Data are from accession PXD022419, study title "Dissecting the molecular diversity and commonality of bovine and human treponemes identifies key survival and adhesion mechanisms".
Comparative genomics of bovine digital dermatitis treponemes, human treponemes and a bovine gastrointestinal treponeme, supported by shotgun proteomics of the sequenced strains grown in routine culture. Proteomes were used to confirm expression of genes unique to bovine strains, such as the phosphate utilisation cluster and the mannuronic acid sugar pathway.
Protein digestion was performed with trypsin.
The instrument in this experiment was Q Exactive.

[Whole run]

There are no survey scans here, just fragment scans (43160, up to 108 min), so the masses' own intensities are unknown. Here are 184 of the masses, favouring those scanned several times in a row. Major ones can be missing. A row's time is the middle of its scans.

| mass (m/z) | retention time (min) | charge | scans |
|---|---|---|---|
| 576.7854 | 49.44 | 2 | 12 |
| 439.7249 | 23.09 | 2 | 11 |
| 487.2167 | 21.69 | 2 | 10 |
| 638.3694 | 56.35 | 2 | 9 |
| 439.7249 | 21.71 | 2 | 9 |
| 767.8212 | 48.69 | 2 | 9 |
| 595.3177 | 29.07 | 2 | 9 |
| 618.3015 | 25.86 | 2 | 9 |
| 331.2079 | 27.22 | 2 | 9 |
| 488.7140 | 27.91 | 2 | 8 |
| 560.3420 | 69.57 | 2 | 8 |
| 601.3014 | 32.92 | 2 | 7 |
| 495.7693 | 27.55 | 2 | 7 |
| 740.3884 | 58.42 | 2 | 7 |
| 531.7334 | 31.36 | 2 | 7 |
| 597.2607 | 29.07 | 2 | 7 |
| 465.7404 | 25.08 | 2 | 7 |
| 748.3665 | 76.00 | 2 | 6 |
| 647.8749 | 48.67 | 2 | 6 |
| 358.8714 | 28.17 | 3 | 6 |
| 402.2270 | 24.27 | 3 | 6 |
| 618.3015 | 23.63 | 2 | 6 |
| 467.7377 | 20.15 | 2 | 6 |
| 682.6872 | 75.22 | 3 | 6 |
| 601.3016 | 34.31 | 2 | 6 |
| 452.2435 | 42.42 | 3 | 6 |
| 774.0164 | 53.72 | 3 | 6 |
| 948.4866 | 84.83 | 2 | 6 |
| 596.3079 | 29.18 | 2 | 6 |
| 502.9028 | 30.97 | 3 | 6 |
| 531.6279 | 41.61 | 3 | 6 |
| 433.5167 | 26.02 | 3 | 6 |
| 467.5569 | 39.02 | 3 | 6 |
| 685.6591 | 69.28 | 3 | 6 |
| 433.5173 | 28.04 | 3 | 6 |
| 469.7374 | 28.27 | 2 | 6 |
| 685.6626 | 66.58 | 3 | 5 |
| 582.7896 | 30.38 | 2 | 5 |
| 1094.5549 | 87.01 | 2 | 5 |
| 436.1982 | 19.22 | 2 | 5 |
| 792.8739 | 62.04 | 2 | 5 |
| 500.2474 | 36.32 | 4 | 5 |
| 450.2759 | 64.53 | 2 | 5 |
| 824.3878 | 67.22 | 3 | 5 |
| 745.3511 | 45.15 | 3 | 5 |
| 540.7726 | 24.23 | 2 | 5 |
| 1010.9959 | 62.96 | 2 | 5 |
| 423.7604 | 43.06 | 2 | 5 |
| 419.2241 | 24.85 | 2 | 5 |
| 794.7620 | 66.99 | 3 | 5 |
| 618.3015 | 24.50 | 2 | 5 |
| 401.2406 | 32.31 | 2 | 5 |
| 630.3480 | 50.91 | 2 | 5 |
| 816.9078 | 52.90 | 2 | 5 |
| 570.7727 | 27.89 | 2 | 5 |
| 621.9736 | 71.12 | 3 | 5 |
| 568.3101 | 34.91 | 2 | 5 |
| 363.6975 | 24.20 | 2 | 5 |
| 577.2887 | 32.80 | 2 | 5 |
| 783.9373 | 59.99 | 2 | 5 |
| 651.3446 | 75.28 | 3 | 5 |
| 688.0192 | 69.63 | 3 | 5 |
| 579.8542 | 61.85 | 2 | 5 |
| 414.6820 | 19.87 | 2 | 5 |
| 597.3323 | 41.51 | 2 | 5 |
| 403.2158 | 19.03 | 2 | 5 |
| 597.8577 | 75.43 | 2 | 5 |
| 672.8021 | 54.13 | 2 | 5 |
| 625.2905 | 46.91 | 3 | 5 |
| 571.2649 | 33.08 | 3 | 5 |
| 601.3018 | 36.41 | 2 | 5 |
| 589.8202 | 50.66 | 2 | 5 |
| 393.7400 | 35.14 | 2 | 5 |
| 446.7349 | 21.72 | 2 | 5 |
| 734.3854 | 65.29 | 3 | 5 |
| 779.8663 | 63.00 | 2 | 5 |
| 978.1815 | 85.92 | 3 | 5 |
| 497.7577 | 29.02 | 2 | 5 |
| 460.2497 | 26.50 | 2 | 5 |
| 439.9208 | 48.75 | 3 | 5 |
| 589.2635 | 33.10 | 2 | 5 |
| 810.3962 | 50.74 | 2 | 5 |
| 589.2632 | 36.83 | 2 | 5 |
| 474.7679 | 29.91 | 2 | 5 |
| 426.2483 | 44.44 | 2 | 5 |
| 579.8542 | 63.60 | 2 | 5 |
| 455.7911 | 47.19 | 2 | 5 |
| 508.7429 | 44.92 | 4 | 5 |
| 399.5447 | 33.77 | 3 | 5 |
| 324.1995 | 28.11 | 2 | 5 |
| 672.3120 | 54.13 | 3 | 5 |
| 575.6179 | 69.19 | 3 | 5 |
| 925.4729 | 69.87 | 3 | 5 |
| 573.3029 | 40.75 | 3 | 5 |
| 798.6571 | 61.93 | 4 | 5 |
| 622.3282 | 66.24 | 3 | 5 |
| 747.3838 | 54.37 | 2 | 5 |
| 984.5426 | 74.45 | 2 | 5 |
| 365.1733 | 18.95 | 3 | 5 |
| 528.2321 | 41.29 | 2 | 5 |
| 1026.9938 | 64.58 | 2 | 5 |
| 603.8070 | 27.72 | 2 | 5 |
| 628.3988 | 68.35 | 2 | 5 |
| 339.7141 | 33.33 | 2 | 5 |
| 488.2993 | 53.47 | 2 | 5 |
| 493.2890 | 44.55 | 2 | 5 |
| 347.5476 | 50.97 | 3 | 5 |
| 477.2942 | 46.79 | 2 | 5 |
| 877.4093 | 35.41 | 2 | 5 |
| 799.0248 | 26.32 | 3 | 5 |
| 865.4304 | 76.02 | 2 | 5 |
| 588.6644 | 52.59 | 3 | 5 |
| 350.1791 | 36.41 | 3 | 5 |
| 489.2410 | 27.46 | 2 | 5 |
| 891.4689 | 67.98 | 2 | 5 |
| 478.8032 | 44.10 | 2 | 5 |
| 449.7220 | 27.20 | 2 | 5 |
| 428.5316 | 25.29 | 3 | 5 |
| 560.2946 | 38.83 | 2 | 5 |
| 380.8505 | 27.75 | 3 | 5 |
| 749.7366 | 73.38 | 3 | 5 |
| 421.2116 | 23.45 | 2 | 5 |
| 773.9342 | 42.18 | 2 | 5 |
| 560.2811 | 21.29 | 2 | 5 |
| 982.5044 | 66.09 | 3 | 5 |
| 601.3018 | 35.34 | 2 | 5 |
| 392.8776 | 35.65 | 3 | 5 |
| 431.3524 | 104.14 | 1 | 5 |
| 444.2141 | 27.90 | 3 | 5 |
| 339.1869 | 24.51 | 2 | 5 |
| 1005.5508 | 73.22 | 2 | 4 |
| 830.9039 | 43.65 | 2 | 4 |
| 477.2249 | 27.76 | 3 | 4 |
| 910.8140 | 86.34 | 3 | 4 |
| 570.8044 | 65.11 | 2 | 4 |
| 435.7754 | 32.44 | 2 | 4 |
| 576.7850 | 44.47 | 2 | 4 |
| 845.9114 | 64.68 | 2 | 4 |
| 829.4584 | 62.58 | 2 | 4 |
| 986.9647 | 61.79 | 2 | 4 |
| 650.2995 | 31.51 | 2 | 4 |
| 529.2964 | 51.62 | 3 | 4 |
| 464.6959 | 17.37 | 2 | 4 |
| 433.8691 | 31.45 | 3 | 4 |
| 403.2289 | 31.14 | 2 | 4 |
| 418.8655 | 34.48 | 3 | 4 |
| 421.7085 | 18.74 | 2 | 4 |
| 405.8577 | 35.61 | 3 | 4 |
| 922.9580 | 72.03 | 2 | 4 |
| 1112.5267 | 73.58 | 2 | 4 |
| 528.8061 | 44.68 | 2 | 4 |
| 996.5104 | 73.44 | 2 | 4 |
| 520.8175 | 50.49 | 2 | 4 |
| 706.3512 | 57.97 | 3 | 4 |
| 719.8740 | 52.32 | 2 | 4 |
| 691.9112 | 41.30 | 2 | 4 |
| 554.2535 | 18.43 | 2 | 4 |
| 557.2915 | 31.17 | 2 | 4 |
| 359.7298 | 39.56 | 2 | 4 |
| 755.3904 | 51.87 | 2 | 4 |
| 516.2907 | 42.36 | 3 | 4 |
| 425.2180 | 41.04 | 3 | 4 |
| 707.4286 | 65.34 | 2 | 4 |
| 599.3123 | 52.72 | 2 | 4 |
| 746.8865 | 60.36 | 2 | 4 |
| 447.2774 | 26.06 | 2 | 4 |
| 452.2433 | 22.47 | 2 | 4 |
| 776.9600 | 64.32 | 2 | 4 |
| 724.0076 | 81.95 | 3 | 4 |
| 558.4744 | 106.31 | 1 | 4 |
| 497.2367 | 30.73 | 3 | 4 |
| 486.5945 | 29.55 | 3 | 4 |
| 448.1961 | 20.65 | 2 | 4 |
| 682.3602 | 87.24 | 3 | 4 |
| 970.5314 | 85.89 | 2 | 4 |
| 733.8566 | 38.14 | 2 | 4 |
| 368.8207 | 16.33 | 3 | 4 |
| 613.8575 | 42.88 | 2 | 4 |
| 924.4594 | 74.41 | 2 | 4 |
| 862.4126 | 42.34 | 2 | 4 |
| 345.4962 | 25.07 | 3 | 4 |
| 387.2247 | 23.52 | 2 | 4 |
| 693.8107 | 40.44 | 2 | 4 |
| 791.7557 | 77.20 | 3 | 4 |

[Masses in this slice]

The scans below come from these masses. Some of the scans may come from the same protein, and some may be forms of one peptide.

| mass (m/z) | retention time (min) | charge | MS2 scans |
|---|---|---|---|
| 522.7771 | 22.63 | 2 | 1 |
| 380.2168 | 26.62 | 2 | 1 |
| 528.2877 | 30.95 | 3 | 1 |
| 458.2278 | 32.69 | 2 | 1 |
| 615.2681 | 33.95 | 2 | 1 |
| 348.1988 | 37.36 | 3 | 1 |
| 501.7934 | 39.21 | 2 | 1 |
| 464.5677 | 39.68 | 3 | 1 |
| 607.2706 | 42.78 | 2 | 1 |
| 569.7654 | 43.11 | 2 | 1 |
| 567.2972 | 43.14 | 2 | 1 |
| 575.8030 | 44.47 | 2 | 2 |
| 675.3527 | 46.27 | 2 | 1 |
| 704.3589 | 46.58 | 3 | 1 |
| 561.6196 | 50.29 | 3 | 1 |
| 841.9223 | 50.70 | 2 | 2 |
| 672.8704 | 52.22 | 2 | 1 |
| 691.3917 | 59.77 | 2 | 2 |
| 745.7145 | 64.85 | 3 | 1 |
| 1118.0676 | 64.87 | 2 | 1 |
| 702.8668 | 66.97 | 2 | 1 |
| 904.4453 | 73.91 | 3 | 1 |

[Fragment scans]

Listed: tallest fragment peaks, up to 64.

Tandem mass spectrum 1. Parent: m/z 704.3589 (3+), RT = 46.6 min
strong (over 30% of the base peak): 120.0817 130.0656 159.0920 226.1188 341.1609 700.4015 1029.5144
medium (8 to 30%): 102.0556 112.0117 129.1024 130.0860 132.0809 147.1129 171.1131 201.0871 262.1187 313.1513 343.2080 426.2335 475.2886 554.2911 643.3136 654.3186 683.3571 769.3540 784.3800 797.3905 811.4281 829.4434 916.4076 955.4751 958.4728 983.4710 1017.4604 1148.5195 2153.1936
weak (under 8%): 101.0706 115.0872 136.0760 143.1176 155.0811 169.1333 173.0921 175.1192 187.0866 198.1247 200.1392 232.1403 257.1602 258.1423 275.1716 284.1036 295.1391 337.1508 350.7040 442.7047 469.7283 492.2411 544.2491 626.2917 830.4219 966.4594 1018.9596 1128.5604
Ions assigned: 101.0706 (Imm-Q); 102.0556 (Imm-E); 129.1024 (y1-18); 130.0860 (y1-17); 143.1176 (int(VA-28)); 147.1129 (y1); 155.0811 (int(PG)); 159.0920 (Imm-W); 171.1131 (int(VA)); 173.0921 (int(AE-28)); 198.1247 (int(PQ-28)); 201.0871 (int(AE)); 226.1188 (int(PQ)); 257.1602 (y2-18); 258.1423 (y2-17); 275.1716 (y2); 284.1036 (b2-17); 295.1391 (int(PQS-18)); 313.1513 (int(PQS)); 341.1609 (int(PGW)); 350.7040 (y6^2+); 426.2335 (int(PQSL)); 475.2886 (y4); 492.2411 (b8^2+); 544.2491 (b4); 554.2911 (int(PQSLQ)); 626.2917 (b5-17); 643.3136 (b5); 700.4015 (y6); 797.3905 (b7); 811.4281 (y7-18); 829.4434 (y7); 955.4751 (a8); 958.4728 (y8); 966.4594 (b8-17); 983.4710 (b8); 1029.5144 (y9)
Putative IDs:
- WNKDVPGWVAEEPQSLQK - high
Protein: Lipoprotein (TPE_2711, S6A292, Treponema pedis)

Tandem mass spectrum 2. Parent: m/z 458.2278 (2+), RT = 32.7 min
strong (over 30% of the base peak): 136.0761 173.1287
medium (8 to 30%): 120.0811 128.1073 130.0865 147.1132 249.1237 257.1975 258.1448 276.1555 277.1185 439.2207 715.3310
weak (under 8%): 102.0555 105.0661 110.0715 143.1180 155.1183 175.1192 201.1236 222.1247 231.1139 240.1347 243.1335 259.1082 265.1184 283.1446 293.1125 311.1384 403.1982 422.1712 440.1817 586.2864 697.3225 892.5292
Ions assigned: 102.0555 (Imm-E); 120.0811 (Imm-F); 130.0865 (y1-17); 136.0761 (Imm-Y); 147.1132 (y1); 173.1287 (a2); 201.1236 (b2); 243.1335 (int(IE)); 249.1237 (int(EF-28)); 258.1448 (y2-18); 259.1082 (int(EF-18)); 265.1184 (int(YE-28)); 276.1555 (y2); 277.1185 (int(EF)); 283.1446 (int(FY-28)); 293.1125 (int(YE)); 311.1384 (int(FY)); 422.1712 (int(EFY-18)); 439.2207 (y3); 440.1817 (int(EFY)); 586.2864 (y4); 697.3225 (y5-18); 715.3310 (y5)
Putative IDs:
- SIEFYEK - high
Protein: Glyoxalase (TPE_1416, S6A3W5, Treponema pedis)

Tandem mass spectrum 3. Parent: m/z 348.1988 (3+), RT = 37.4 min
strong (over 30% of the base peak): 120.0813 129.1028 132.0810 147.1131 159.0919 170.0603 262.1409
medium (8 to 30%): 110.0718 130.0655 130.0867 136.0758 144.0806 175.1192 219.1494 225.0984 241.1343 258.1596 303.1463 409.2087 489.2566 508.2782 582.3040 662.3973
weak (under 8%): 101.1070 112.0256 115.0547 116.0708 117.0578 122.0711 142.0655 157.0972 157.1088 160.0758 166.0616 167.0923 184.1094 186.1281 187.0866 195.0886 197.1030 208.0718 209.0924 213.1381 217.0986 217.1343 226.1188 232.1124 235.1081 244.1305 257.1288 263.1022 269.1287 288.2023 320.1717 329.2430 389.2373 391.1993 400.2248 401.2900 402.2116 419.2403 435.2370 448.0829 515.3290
Ions assigned: 110.0718 (Imm-H); 120.0813 (Imm-F); 129.1028 (a2); 157.0972 (b2); 157.1088 (y1-18); 175.1192 (y1); 226.1188 (b3-18); 244.1305 (b3); 288.2023 (y2); 401.2900 (y3); 435.2370 (y7-17^2+); 515.3290 (y4); 662.3973 (y5)
Putative IDs:
- GVSHFNILR - high
Protein: Oligopeptide ABC transporter permease (TPE_2091, S5ZW66, Treponema pedis)

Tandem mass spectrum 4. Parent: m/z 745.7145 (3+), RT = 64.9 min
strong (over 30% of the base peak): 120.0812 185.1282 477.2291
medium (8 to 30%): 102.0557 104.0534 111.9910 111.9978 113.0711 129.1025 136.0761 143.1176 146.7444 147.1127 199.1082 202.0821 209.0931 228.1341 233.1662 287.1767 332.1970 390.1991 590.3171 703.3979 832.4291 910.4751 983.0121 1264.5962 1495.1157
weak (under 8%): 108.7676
Ions assigned: 102.0557 (Imm-E); 104.0534 (Imm-M); 120.0812 (Imm-F); 129.1025 (y1-18); 147.1127 (y1); 185.1282 (b2); 202.0821 (int(SN)); 228.1341 (int(NL)); 332.1970 (b3); 390.1991 (y3); 477.2291 (y4); 590.3171 (y5); 703.3979 (y6)
Putative IDs:
- IAFLTEPESGMNLELISNEK - fairly high
Protein: Glyoxalase (TPE_1416, S6A3W5, Treponema pedis)

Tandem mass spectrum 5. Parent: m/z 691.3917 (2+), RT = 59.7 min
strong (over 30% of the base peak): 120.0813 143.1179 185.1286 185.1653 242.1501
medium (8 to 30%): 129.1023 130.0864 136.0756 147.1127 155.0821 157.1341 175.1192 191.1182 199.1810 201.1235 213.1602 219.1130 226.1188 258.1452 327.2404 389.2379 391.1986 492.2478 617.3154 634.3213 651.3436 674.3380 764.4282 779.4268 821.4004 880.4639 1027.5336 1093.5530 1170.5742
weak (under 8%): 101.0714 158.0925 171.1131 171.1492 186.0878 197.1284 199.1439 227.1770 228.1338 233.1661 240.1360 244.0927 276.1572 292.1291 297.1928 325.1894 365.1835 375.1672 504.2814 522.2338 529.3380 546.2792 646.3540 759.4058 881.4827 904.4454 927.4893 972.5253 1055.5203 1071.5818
Ions assigned: 120.0813 (Imm-F); 129.1023 (y1-18); 130.0864 (y1-17); 147.1127 (y1); 157.1341 (a2); 185.1286 (b2); 242.1501 (b3); 258.1452 (y2-18); 276.1572 (y2); 292.1291 (int(GSF)); 389.2379 (y3); 391.1986 (int(GSFV)); 779.4268 (y7); 880.4639 (y8); 1027.5336 (y9)
Putative IDs:
- IAGIFTGSFVIEK - high
Protein: Oligopeptide ABC transporter permease (TPE_2091, S5ZW66, Treponema pedis)
Apparently also in the isolation window: VLDQYIFELSR, charge 2, m/z 691.87; its peaks: 175.1192 (y1); 213.1602 (b2); 651.3436 (y5); 764.4282 (y6); 927.4893 (y7); 1170.5742 (y9)

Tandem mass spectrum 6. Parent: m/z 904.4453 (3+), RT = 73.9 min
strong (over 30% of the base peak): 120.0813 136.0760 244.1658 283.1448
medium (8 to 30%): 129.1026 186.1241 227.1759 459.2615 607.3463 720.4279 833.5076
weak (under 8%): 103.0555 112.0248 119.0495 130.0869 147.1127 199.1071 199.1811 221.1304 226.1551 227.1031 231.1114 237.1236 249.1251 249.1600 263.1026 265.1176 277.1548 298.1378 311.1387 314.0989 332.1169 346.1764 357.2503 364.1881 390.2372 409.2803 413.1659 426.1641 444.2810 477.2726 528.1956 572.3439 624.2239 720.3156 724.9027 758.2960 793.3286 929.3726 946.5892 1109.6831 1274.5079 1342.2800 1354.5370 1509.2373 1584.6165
Ions assigned: 120.0813 (Imm-F); 129.1026 (y1-18); 130.0869 (y1-17); 136.0760 (Imm-Y); 147.1127 (y1); 186.1241 (int(GK)); 199.1071 (int(PE-28)); 199.1811 (int(II-28)); 221.1304 (int(FT-28)); 226.1551 (y2-18); 227.1031 (int(PE)); 227.1759 (int(II)); 231.1114 (int(FT-18)); 237.1236 (int(TY-28)); 244.1658 (y2); 249.1251 (int(FT)); 249.1600 (int(YI-28)); 263.1026 (int(FD)); 265.1176 (int(TY)); 277.1548 (int(YI)); 283.1448 (a2); 298.1378 (int(PEA)); 311.1387 (b2); 346.1764 (int(LYS-18)); 357.2503 (y3); 364.1881 (int(LYS)); 390.2372 (int(YII)); 413.1659 (int(PEAD)); 426.1641 (b3); 444.2810 (y4); 477.2726 (int(ILYS)); 528.1956 (int(PEADD)); 607.3463 (y5); 624.2239 (b5-18); 720.4279 (y6); 793.3286 (b14-17^2+); 833.5076 (y7); 946.5892 (y8); 1354.5370 (b12)
Putative IDs:
- YFDSEGKPEADDFTYIILYSIPK - high
Protein: Lipoprotein (TPE_2711, S6A292, Treponema pedis)

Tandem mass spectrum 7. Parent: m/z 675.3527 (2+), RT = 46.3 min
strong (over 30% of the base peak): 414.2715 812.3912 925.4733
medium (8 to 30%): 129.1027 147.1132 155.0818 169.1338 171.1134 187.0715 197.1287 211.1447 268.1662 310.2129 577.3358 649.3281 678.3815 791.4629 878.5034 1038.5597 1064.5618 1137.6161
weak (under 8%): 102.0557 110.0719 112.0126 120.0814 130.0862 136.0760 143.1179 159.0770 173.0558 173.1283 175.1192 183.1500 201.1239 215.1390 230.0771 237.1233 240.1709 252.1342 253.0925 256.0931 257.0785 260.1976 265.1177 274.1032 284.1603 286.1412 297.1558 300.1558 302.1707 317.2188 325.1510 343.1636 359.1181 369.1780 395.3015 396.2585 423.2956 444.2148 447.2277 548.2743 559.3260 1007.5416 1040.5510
Ions assigned: 102.0557 (Imm-E); 129.1027 (y1-18); 130.0862 (y1-17); 136.0760 (Imm-Y); 147.1132 (y1); 173.0558 (b2); 256.0931 (int(GES-18)); 260.1976 (y2); 268.1662 (int(PGL)); 274.1032 (int(GES)); 284.1603 (int(SIT-18)); 286.1412 (b3); 300.1558 (int(LGE)); 302.1707 (int(SIT)); 317.2188 (y3); 325.1510 (b4-18); 343.1636 (b4); 396.2585 (y4-18); 414.2715 (y4); 577.3358 (y5); 678.3815 (y6); 791.4629 (y7); 878.5034 (y8); 1007.5416 (y9); 1064.5618 (y10)
Putative IDs:
- GDLGESITYPGLK - high
Protein: Oligopeptide ABC transporter permease (TPE_2091, S5ZW66, Treponema pedis)
Apparently also in the isolation window: IPVIIYTTSGGAR, charge 2, m/z 674.39; its peaks: 175.1192 (y1); 211.1447 (b2); 310.2129 (b3); 423.2956 (b4); 649.3281 (y7); 812.3912 (y8); 925.4733 (y9); 1038.5597 (y10)

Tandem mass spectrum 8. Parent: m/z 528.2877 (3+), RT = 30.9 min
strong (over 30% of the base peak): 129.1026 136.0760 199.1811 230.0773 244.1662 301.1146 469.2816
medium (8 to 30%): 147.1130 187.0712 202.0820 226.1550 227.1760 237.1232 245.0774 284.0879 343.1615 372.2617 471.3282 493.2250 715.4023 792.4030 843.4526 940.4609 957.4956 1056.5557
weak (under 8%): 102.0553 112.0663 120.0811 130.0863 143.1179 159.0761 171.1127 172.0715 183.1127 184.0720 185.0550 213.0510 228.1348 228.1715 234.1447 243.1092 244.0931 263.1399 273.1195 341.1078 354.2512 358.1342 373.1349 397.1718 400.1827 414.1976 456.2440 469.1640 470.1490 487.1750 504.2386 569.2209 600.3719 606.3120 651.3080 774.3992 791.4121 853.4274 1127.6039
Ions assigned: 102.0553 (Imm-E); 129.1026 (y1-18); 130.0863 (y1-17); 147.1130 (y1); 199.1811 (a2); 226.1550 (y2-18); 227.1760 (b2); 243.1092 (int(NGA)); 244.0931 (int(GAD)); 244.1662 (y2); 301.1146 (int(NDA)); 343.1615 (int(IND)); 354.2512 (y3-18); 358.1342 (int(NGAD)); 372.2617 (y3); 373.1349 (int(GADE)); 400.1827 (int(NDAV)); 414.1976 (int(INDA)); 456.2440 (b4); 471.3282 (y4); 600.3719 (y5); 715.4023 (y6); 843.4526 (y8); 940.4609 (y9-17); 957.4956 (y9); 1056.5557 (y10); 1127.6039 (y11)
Putative IDs:
- LINDAVNGADEVKPK - high
Protein: Lipoprotein (TPE_2711, S6A292, Treponema pedis)

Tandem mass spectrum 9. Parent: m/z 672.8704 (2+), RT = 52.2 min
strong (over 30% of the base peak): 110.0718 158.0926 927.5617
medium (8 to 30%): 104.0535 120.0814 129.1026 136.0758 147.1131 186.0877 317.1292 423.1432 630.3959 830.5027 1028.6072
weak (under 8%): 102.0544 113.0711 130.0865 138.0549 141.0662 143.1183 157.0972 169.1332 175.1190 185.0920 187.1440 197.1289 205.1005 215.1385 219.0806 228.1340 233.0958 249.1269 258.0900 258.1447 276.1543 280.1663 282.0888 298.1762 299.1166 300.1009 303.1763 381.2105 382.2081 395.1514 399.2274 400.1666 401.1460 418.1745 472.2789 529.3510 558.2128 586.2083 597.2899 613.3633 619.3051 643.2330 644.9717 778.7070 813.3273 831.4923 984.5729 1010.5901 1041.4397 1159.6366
Ions assigned: 104.0535 (Imm-M); 157.0972 (int(PS-28)); 158.0926 (a2); 175.1190 (y1); 185.0920 (int(PS)); 186.0877 (b2); 187.1440 (int(LT-28)); 197.1289 (int(LT-18)); 205.1005 (int(MT-28)); 215.1385 (int(LT)); 233.0958 (int(MT)); 280.1663 (int(PSL-18)); 298.1762 (int(PSL)); 299.1166 (b3-18); 300.1009 (b3-17); 303.1763 (y3); 317.1292 (b3); 399.2274 (y4-17); 400.1666 (b4-18); 401.1460 (b4-17); 418.1745 (b4); 529.3510 (y5); 613.3633 (y6-17); 630.3959 (y6); 830.5027 (y8); 927.5617 (y9); 1010.5901 (y10-18); 1028.6072 (y10); 1159.6366 (y11)
Putative IDs:
- NAMTPSLTLLAGR - high
Protein: Oligopeptide ABC transporter permease (TPE_2091, S5ZW66, Treponema pedis)

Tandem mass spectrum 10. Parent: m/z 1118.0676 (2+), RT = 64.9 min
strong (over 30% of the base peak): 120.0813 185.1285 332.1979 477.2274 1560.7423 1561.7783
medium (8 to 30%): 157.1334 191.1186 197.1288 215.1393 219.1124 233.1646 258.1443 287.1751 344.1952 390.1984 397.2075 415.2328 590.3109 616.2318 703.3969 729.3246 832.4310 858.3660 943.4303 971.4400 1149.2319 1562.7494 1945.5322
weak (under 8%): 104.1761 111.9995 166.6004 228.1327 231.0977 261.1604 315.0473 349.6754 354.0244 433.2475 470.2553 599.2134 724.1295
Same neutral mass as scan 4, at another charge and at about the same time. Recurring here: that scan's b2, b3, y3, y4, y5 and y6.
Ions assigned: 120.0813 (Imm-F); 157.1334 (a2); 185.1285 (b2); 191.1186 (int(AF-28)); 197.1288 (int(LT-18)); 215.1393 (int(LT)); 219.1124 (int(AF)); 228.1327 (int(NL)); 231.0977 (int(TE)); 233.1646 (int(FL-28)); 258.1443 (y2-18); 261.1604 (int(FL)); 332.1979 (b3); 390.1984 (y3); 470.2553 (int(NLEL)); 477.2274 (y4); 590.3109 (y5); 703.3969 (y6); 832.4310 (y7); 1560.7423 (y14)
Putative IDs:
- IAFLTEPESGMNLELISNEK - fairly high
Protein: Glyoxalase (TPE_1416, S6A3W5, Treponema pedis)

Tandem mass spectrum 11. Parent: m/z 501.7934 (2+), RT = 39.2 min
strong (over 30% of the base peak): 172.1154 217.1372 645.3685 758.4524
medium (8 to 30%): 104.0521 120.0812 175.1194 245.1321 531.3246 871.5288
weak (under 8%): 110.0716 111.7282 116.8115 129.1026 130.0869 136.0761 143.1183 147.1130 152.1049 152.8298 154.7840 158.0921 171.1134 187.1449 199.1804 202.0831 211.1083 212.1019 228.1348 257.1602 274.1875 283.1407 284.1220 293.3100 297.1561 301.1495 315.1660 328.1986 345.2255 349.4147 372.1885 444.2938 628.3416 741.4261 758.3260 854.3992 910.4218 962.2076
Ions assigned: 104.0521 (Imm-M); 143.1183 (int(VA-28)); 158.0921 (y1-17); 171.1134 (int(VA)); 175.1194 (y1); 202.0831 (int(NS)); 217.1372 (a2); 228.1348 (int(LN)); 245.1321 (b2); 257.1602 (y2-17); 274.1875 (y2); 283.1407 (int(NSV-18)); 297.1561 (int(LNS-18)); 301.1495 (int(NSV)); 315.1660 (int(LNS)); 328.1986 (y3-17); 345.2255 (y3); 372.1885 (int(NSVA)); 444.2938 (y4); 531.3246 (y5); 628.3416 (y6-17); 645.3685 (y6); 741.4261 (y7-17); 758.4524 (y7); 871.5288 (y8)
Putative IDs:
- MILNSVAVR - high
Protein: Glyoxalase (TPE_1416, S6A3W5, Treponema pedis)

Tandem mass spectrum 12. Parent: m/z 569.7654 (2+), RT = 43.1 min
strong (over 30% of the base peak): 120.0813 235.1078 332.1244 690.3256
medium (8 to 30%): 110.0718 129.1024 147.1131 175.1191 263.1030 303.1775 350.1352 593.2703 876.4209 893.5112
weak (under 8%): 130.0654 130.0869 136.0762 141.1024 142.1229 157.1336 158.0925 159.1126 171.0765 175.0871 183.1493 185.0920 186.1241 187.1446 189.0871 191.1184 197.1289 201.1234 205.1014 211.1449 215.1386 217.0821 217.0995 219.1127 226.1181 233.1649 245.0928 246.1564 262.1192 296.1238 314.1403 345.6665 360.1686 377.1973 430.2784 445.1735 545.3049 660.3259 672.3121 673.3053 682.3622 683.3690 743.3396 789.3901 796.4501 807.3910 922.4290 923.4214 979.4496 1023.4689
Ions assigned: 120.0813 (Imm-F); 158.0925 (y1-17); 175.1191 (y1); 185.0920 (int(PS)); 189.0871 (int(SE-28)); 197.1289 (int(VP)); 217.0821 (int(SE)); 235.1078 (a2); 245.0928 (b2-18); 246.1564 (y2); 263.1030 (b2); 332.1244 (b3-18); 345.6665 (y6^2+); 350.1352 (b3); 360.1686 (y3-17); 377.1973 (y3); 445.1735 (int(PSEM)); 593.2703 (y5); 672.3121 (y6-18); 690.3256 (y6); 789.3901 (y7); 876.4209 (y8)
Putative IDs:
- DFSVPSEMAR - high
Protein: Lipoprotein (TPE_2711, S6A292, Treponema pedis)
Apparently also in the isolation window: ITDFDDLAAR, charge 2, m/z 568.78; its peaks: 215.1386 (b2); 430.2784 (y4); 545.3049 (y5); 922.4290 (y8); 1023.4689 (y9)

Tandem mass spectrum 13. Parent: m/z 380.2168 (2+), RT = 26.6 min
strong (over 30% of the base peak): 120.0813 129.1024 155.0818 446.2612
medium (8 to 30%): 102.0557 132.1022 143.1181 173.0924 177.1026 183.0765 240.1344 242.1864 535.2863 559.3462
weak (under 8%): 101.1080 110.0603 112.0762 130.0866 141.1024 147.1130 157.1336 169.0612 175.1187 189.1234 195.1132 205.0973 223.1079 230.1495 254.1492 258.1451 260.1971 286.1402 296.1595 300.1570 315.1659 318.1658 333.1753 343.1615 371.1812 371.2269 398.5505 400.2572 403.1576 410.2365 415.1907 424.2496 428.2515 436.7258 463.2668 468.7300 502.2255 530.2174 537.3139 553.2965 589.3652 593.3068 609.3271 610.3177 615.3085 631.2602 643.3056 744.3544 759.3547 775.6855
Ions assigned: 101.1080 (Imm-K); 102.0557 (a1); 132.1022 (y1); 173.0924 (a2); 183.0765 (b2-18); 189.1234 (y2); 296.1595 (b3-18); 300.1570 (y3-18); 315.1659 (int(KEG)); 318.1658 (y3); 371.2269 (int(LKE)); 428.2515 (y4-18); 446.2612 (y4); 553.2965 (b5-18); 559.3462 (y5); 610.3177 (b6-18)
Putative IDs:
- EALKEGI - high
Protein: Lipoprotein (TPE_2711, S6A292, Treponema pedis)

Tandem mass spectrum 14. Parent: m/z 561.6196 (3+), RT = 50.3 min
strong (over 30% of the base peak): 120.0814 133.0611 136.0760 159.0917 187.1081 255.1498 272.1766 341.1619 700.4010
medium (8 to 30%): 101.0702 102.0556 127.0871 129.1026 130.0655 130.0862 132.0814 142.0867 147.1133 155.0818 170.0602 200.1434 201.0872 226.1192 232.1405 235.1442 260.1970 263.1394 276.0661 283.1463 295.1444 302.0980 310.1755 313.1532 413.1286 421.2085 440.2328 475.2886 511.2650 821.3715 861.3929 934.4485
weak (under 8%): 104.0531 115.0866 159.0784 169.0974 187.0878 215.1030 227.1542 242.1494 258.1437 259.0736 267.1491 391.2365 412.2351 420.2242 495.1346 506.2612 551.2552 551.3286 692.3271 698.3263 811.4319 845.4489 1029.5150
Compared with scan 1, this peptide measures about 428.22 Da lighter. The peaks in common include that scan's y1, y4, y6 and y9. Moved by the same mass: that scan's b5 to 215.1030 (b2 here).
Ions assigned: 101.0702 (Imm-Q); 102.0556 (Imm-E); 129.1026 (y1-18); 130.0862 (y1-17); 147.1133 (y1); 159.0917 (Imm-W); 187.1081 (a2); 215.1030 (b2); 258.1437 (y2-17); 313.1532 (int(PQS)); 341.1619 (int(PGW)); 440.2328 (int(VPGW)); 475.2886 (y4); 506.2612 (y9-18^2+); 511.2650 (int(PGWVA)); 700.4010 (y6); 811.4319 (y7-18); 1029.5150 (y9)
Putative IDs:
- DVPGWVAEEPQSLQK - fairly high
Protein: Lipoprotein (TPE_2711, S6A292, Treponema pedis)

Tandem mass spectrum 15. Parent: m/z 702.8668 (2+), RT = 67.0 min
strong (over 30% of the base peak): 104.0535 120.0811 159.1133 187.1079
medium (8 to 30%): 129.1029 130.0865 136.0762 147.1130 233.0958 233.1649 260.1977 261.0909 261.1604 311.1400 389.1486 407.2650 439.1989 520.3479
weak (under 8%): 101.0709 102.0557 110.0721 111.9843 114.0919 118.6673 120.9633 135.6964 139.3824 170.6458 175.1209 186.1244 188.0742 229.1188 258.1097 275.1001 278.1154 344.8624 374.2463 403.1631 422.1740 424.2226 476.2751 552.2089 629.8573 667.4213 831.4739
Ions assigned: 101.0709 (Imm-Q); 102.0557 (Imm-E); 104.0535 (Imm-M); 120.0811 (Imm-F); 129.1029 (y1-18); 130.0865 (y1-17); 136.0762 (Imm-Y); 147.1130 (y1); 159.1133 (a2); 187.1079 (b2); 233.0958 (int(ME-28)); 233.1649 (int(FI-28)); 258.1097 (int(EQ)); 260.1977 (y2); 261.0909 (int(ME)); 261.1604 (int(FI)); 311.1400 (int(YF)); 374.2463 (int(IFL)); 389.1486 (int(MEQ)); 407.2650 (y3); 424.2226 (int(YFI)); 439.1989 (int(QYF)); 520.3479 (y4); 552.2089 (int(MEQY)); 667.4213 (y5)
Putative IDs:
- SVMEQYFIFLK - high
Protein: Oligopeptide ABC transporter permease (TPE_2091, S5ZW66, Treponema pedis)

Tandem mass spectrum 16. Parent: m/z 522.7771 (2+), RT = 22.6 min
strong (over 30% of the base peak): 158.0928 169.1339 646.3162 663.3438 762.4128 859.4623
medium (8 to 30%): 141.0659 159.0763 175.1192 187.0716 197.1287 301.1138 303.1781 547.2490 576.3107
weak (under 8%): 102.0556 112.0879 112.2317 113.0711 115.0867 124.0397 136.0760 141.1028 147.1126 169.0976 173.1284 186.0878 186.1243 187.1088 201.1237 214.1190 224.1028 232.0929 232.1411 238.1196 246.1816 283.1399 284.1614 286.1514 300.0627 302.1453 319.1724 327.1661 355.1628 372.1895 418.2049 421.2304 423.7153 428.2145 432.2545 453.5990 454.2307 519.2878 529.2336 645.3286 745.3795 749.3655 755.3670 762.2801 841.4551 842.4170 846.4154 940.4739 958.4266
Ions assigned: 112.0879 (Imm-R-17); 141.1028 (int(AP-28)); 158.0928 (a2); 169.0976 (int(AP)); 169.1339 (int(PV-28)); 173.1284 (int(SI-28)); 175.1192 (y1); 186.0878 (b2); 187.1088 (int(VS)); 197.1287 (int(PV)); 201.1237 (int(SI)); 232.0929 (int(SGS)); 283.1399 (b3); 284.1614 (int(PVS)); 302.1453 (y3-17); 319.1724 (y3); 421.2304 (y9-18^2+); 428.2145 (int(PVSGS)); 432.2545 (y4); 519.2878 (y5); 576.3107 (y6); 645.3286 (y7-18); 646.3162 (y7-17); 663.3438 (y7); 745.3795 (y8-17); 762.4128 (y8); 841.4551 (y9-18); 859.4623 (y9)
Putative IDs:
- NAPVSGSIGSR - high
Protein: Oligopeptide ABC transporter permease (TPE_2091, S5ZW66, Treponema pedis)
Apparently also in the isolation window: GENVVEDAGR, charge 2, m/z 523.25; its peaks: 187.0716 (b2); 232.1411 (y2); 301.1138 (b3); 303.1781 (y3); 418.2049 (y4); 547.2490 (y5)

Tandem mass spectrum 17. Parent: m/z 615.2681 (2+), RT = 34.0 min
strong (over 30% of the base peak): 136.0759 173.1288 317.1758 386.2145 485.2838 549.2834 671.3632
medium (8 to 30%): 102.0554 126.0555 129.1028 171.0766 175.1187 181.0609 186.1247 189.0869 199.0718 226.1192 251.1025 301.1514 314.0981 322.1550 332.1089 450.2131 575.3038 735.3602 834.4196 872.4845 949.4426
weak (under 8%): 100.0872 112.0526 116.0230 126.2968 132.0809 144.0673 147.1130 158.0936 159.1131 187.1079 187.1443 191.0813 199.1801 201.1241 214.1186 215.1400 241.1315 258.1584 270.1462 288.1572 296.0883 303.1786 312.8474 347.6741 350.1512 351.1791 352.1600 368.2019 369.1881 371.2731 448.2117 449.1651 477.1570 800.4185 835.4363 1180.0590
Ions assigned: 102.0554 (a1); 136.0759 (Imm-Y); 158.0936 (y1-17); 175.1187 (y1); 189.0869 (a2); 199.0718 (b2-18); 258.1584 (y2-64); 314.0981 (b3-18); 322.1550 (y2); 332.1089 (b3); 386.2145 (y3-64); 450.2131 (y3); 477.1570 (b4-18); 485.2838 (y4-64); 549.2834 (y4); 671.3632 (y5-64); 735.3602 (y5)
Putative IDs:
- ESDYWVQM[Oxidation]R - high
Protein: Lipoprotein (TPE_2711, S6A292, Treponema pedis)

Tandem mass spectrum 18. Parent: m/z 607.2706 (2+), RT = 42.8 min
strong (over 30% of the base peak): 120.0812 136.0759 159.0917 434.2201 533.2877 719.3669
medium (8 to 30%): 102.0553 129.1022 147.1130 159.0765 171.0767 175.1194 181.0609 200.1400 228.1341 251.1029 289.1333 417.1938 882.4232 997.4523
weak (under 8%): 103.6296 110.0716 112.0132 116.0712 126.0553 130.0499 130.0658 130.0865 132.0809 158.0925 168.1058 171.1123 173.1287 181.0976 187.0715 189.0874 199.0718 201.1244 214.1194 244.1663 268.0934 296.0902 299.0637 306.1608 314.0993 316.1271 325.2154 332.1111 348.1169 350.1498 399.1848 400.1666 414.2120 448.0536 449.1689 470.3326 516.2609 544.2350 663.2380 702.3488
Against scan 17, this peptide measures about 16.00 Da lighter. Shared peaks include scan 17's b3 and y1. Moved by the same mass: that scan's y2 to 306.1608, y3 to 434.2201, y4 to 533.2877, y5 to 719.3669.
Ions assigned: 102.0553 (a1); 136.0759 (Imm-Y); 158.0925 (y1-17); 159.0917 (Imm-W); 175.1194 (y1); 189.0874 (a2); 199.0718 (b2-18); 200.1400 (int(VQ-28)); 228.1341 (int(VQ)); 289.1333 (y2-17); 306.1608 (y2); 314.0993 (b3-18); 332.1111 (b3); 350.1498 (int(YW)); 414.2120 (int(WVQ)); 417.1938 (y3-17); 434.2201 (y3); 516.2609 (y4-17); 533.2877 (y4); 663.2380 (b5-18); 702.3488 (y5-17); 719.3669 (y5); 882.4232 (y6); 997.4523 (y7)
Putative IDs:
- ESDYWVQMR - high
Protein: Lipoprotein (TPE_2711, S6A292, Treponema pedis)

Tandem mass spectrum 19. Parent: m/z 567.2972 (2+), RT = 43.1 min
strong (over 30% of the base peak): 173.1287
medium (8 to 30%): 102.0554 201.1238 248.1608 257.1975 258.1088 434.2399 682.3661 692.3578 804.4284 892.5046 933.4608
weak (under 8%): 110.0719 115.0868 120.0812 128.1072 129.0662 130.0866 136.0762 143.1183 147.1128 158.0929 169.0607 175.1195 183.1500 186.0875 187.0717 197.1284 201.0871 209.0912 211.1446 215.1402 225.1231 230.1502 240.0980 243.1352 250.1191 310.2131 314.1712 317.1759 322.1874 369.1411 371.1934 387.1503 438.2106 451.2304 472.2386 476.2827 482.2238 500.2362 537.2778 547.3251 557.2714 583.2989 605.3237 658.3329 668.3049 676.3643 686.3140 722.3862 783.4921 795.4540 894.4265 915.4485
Ions assigned: 102.0554 (Imm-E); 129.0662 (int(GA)); 130.0866 (y1-17); 147.1128 (y1); 169.0607 (int(EG-18)); 173.1287 (a2); 187.0717 (int(EG)); 201.0871 (int(AE)); 201.1238 (b2); 215.1402 (int(LE-28)); 225.1231 (int(LE-18)); 230.1502 (y2-18); 240.0980 (int(EGA-18)); 243.1352 (int(LE)); 248.1608 (y2); 258.1088 (int(EGA)); 314.1712 (int(AEL)); 371.1934 (int(LEGA)); 387.1503 (int(EGAE)); 434.2399 (y3); 547.3251 (y4); 676.3643 (y5); 804.4284 (y7); 933.4608 (y8)
Putative IDs:
- SLEGAELWTK - high
Protein: Lipoprotein (TPE_2711, S6A292, Treponema pedis)

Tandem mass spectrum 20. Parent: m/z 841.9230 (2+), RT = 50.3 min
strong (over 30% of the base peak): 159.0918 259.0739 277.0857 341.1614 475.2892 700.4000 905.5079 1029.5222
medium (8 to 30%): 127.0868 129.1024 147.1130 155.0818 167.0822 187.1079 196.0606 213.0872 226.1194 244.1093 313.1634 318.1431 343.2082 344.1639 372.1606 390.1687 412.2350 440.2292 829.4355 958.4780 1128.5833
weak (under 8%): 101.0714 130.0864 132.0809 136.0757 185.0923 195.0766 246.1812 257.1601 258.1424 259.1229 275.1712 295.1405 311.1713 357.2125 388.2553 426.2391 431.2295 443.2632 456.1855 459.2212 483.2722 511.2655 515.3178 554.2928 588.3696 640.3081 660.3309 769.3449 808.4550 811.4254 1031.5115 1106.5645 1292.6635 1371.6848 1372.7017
Same neutral mass as scan 14, in a different charge state and at about the same time. Recurring here: scan 14's y1, y4, y6 and y9.
Ions assigned: 101.0714 (Imm-Q); 127.0868 (int(PG-28)); 129.1024 (y1-18); 130.0864 (y1-17); 147.1130 (y1); 155.0818 (int(PG)); 159.0918 (Imm-W); 187.1079 (a2); 226.1194 (int(PQ)); 244.1093 (int(GW)); 257.1601 (y2-18); 258.1424 (y2-17); 275.1712 (y2); 341.1614 (int(PGW)); 388.2553 (y3); 440.2292 (int(VPGW)); 475.2892 (y4); 511.2655 (int(PGWVA)); 554.2928 (int(PQSLQ)); 640.3081 (int(PGWVAE)); 700.4000 (y6); 811.4254 (y7-18); 829.4355 (y7); 958.4780 (y8); 1029.5222 (y9); 1128.5833 (y10); 1371.6848 (y12)
Putative IDs:
- DVPGWVAEEPQSLQK - high
Protein: Lipoprotein (TPE_2711, S6A292, Treponema pedis)
Apparently also in the isolation window: EM[Oxidation]IWSNPGYITQVK, charge 2, m/z 841.42; its peaks: 246.1812 (y2); 277.0857 (b2); 390.1687 (b3); 588.3696 (y5); 808.4550 (y7); 905.5079 (y8); 1292.6635 (y11)

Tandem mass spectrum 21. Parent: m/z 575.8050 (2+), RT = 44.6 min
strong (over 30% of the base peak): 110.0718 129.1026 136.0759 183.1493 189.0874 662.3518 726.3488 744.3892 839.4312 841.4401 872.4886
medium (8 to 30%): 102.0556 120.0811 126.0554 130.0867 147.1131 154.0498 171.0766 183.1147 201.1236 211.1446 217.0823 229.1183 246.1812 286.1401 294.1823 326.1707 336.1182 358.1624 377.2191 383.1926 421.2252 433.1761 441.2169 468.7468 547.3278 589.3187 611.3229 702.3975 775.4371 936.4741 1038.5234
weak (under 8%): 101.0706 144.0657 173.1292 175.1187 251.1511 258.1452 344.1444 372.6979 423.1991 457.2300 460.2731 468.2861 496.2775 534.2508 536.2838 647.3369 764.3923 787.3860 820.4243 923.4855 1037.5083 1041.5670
Ions assigned: 102.0556 (Imm-E); 129.1026 (y1-18); 130.0867 (y1-17); 136.0759 (Imm-Y); 147.1131 (y1); 201.1236 (a2); 229.1183 (b2); 246.1812 (y2); 258.1452 (a3); 286.1401 (b3); 460.2731 (y4); 589.3187 (y5); 702.3975 (y6); 1037.5083 (y9)
Putative IDs:
- IDGYIEDVVK - high
Protein: Lipoprotein (TPE_2711, S6A292, Treponema pedis)
Apparently also in the isolation window: SEPIDGLM[Oxidation]FK, charge 2, m/z 576.79; its peaks: 217.0823 (b2); 294.1823 (y2); 441.2169 (y3); 611.3229 (y5); 726.3488 (y6); 839.4312 (y7)

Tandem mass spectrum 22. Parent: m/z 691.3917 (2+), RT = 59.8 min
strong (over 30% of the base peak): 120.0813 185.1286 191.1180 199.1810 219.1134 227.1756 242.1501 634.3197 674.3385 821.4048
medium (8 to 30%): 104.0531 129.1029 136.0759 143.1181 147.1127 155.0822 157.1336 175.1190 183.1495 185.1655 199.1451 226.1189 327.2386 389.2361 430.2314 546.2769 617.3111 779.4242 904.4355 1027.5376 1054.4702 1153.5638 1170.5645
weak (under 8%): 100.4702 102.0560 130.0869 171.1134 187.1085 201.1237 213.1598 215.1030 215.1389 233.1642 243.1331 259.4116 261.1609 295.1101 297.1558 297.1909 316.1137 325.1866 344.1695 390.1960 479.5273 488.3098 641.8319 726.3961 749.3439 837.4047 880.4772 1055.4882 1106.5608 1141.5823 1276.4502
Same precursor as scan 5 and at about the same time. The peaks in common include scan 5's b2, b3, y1, y3, y7, y8 and y9.
Ions assigned: 102.0560 (Imm-E); 120.0813 (Imm-F); 129.1029 (y1-18); 130.0869 (y1-17); 147.1127 (y1); 157.1336 (a2); 185.1286 (b2); 242.1501 (b3); 389.2361 (y3); 488.3098 (y4); 779.4242 (y7); 880.4772 (y8); 1027.5376 (y9)
Putative IDs:
- IAGIFTGSFVIEK - high
Protein: Oligopeptide ABC transporter permease (TPE_2091, S5ZW66, Treponema pedis)

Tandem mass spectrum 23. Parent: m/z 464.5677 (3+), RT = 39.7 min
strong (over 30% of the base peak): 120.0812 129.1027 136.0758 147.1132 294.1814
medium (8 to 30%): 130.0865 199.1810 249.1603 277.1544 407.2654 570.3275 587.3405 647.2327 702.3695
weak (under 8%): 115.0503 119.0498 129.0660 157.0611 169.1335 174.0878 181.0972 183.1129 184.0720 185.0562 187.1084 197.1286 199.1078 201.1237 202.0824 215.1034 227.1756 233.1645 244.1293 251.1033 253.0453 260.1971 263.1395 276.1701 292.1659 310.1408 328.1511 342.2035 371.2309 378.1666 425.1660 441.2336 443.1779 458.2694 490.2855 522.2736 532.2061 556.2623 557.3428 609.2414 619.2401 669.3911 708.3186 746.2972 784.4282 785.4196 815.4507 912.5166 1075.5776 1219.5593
Ions assigned: 120.0812 (Imm-F); 129.1027 (y1-18); 130.0865 (y1-17); 136.0758 (Imm-Y); 147.1132 (y1); 174.0878 (a2); 184.0720 (b2-18); 185.0562 (b2-17); 187.1084 (int(DV-28)); 202.0824 (b2); 215.1034 (int(DV)); 244.1293 (int(KD)); 263.1395 (int(VY)); 276.1701 (y2-18); 277.1544 (y2-17); 292.1659 (int(YK)); 294.1814 (y2); 378.1666 (int(DVY)); 407.2654 (y3); 570.3275 (y4); 669.3911 (y5); 784.4282 (y6); 912.5166 (y7); 1075.5776 (y8)
Putative IDs:
- NSDYKDVYLFK - high
Protein: Lipoprotein (TPE_2711, S6A292, Treponema pedis)
Apparently also in the isolation window: LLDPTELK, charge 2, m/z 464.77; its peaks: 227.1756 (b2); 260.1971 (y2); 342.2035 (b3); 490.2855 (y4); 587.3405 (y5); 702.3695 (y6); 815.4507 (y7)

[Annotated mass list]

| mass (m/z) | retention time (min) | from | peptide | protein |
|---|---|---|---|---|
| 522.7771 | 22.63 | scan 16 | NAPVSGSIGSR | Oligopeptide ABC transporter permease (S5ZW66) |
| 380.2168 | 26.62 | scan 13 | EALKEGI | Lipoprotein (S6A292) |
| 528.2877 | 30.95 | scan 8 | LINDAVNGADEVKPK | Lipoprotein (S6A292) |
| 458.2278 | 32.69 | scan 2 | SIEFYEK | Glyoxalase (S6A3W5) |
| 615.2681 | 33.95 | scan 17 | ESDYWVQM[Oxidation]R | Lipoprotein (S6A292) |
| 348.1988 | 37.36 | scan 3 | GVSHFNILR | Oligopeptide ABC transporter permease (S5ZW66) |
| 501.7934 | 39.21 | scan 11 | MILNSVAVR | Glyoxalase (S6A3W5) |
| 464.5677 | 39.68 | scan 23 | NSDYKDVYLFK | Lipoprotein (S6A292) |
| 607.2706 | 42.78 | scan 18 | ESDYWVQMR | Lipoprotein (S6A292) |
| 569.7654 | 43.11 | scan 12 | DFSVPSEMAR | Lipoprotein (S6A292) |
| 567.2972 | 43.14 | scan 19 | SLEGAELWTK | Lipoprotein (S6A292) |
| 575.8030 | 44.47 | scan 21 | IDGYIEDVVK | Lipoprotein (S6A292) |
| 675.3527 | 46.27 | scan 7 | GDLGESITYPGLK | Oligopeptide ABC transporter permease (S5ZW66) |
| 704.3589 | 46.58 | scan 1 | WNKDVPGWVAEEPQSLQK | Lipoprotein (S6A292) |
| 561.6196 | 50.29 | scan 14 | DVPGWVAEEPQSLQK | Lipoprotein (S6A292) |
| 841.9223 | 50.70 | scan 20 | DVPGWVAEEPQSLQK | Lipoprotein (S6A292) |
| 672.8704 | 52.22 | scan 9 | NAMTPSLTLLAGR | Oligopeptide ABC transporter permease (S5ZW66) |
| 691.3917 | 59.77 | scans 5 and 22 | IAGIFTGSFVIEK | Oligopeptide ABC transporter permease (S5ZW66) |
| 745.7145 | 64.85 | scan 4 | IAFLTEPESGMNLELISNEK | Glyoxalase (S6A3W5) |
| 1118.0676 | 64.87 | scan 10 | IAFLTEPESGMNLELISNEK | Glyoxalase (S6A3W5) |
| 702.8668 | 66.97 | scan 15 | SVMEQYFIFLK | Oligopeptide ABC transporter permease (S5ZW66) |
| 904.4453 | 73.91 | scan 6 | YFDSEGKPEADDFTYIILYSIPK | Lipoprotein (S6A292) |

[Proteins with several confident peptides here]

- Scans 1, 6, 8, 12, 13, 14, 17, 18, 19, 20, 21 and 23: 10 peptides of Lipoprotein (TPE_2711, S6A292, Treponema pedis). These scans cover residues 49-77, 85-104, 125-134, 147-178, 184-198 and 211-217 of its 217 residues.
- Scans 2, 4, 10 and 11: 3 peptides of Glyoxalase (TPE_1416, S6A3W5, Treponema pedis). These scans cover residues 17-25, 32-38 and 56-75 of its 139 residues.
- Scans 3, 5, 7, 9, 15, 16 and 22: 6 peptides of Oligopeptide ABC transporter permease (TPE_2091, S5ZW66, Treponema pedis). These scans cover residues 60-70, 76-88, 96-106, 215-223 and 229-254 of its 310 residues.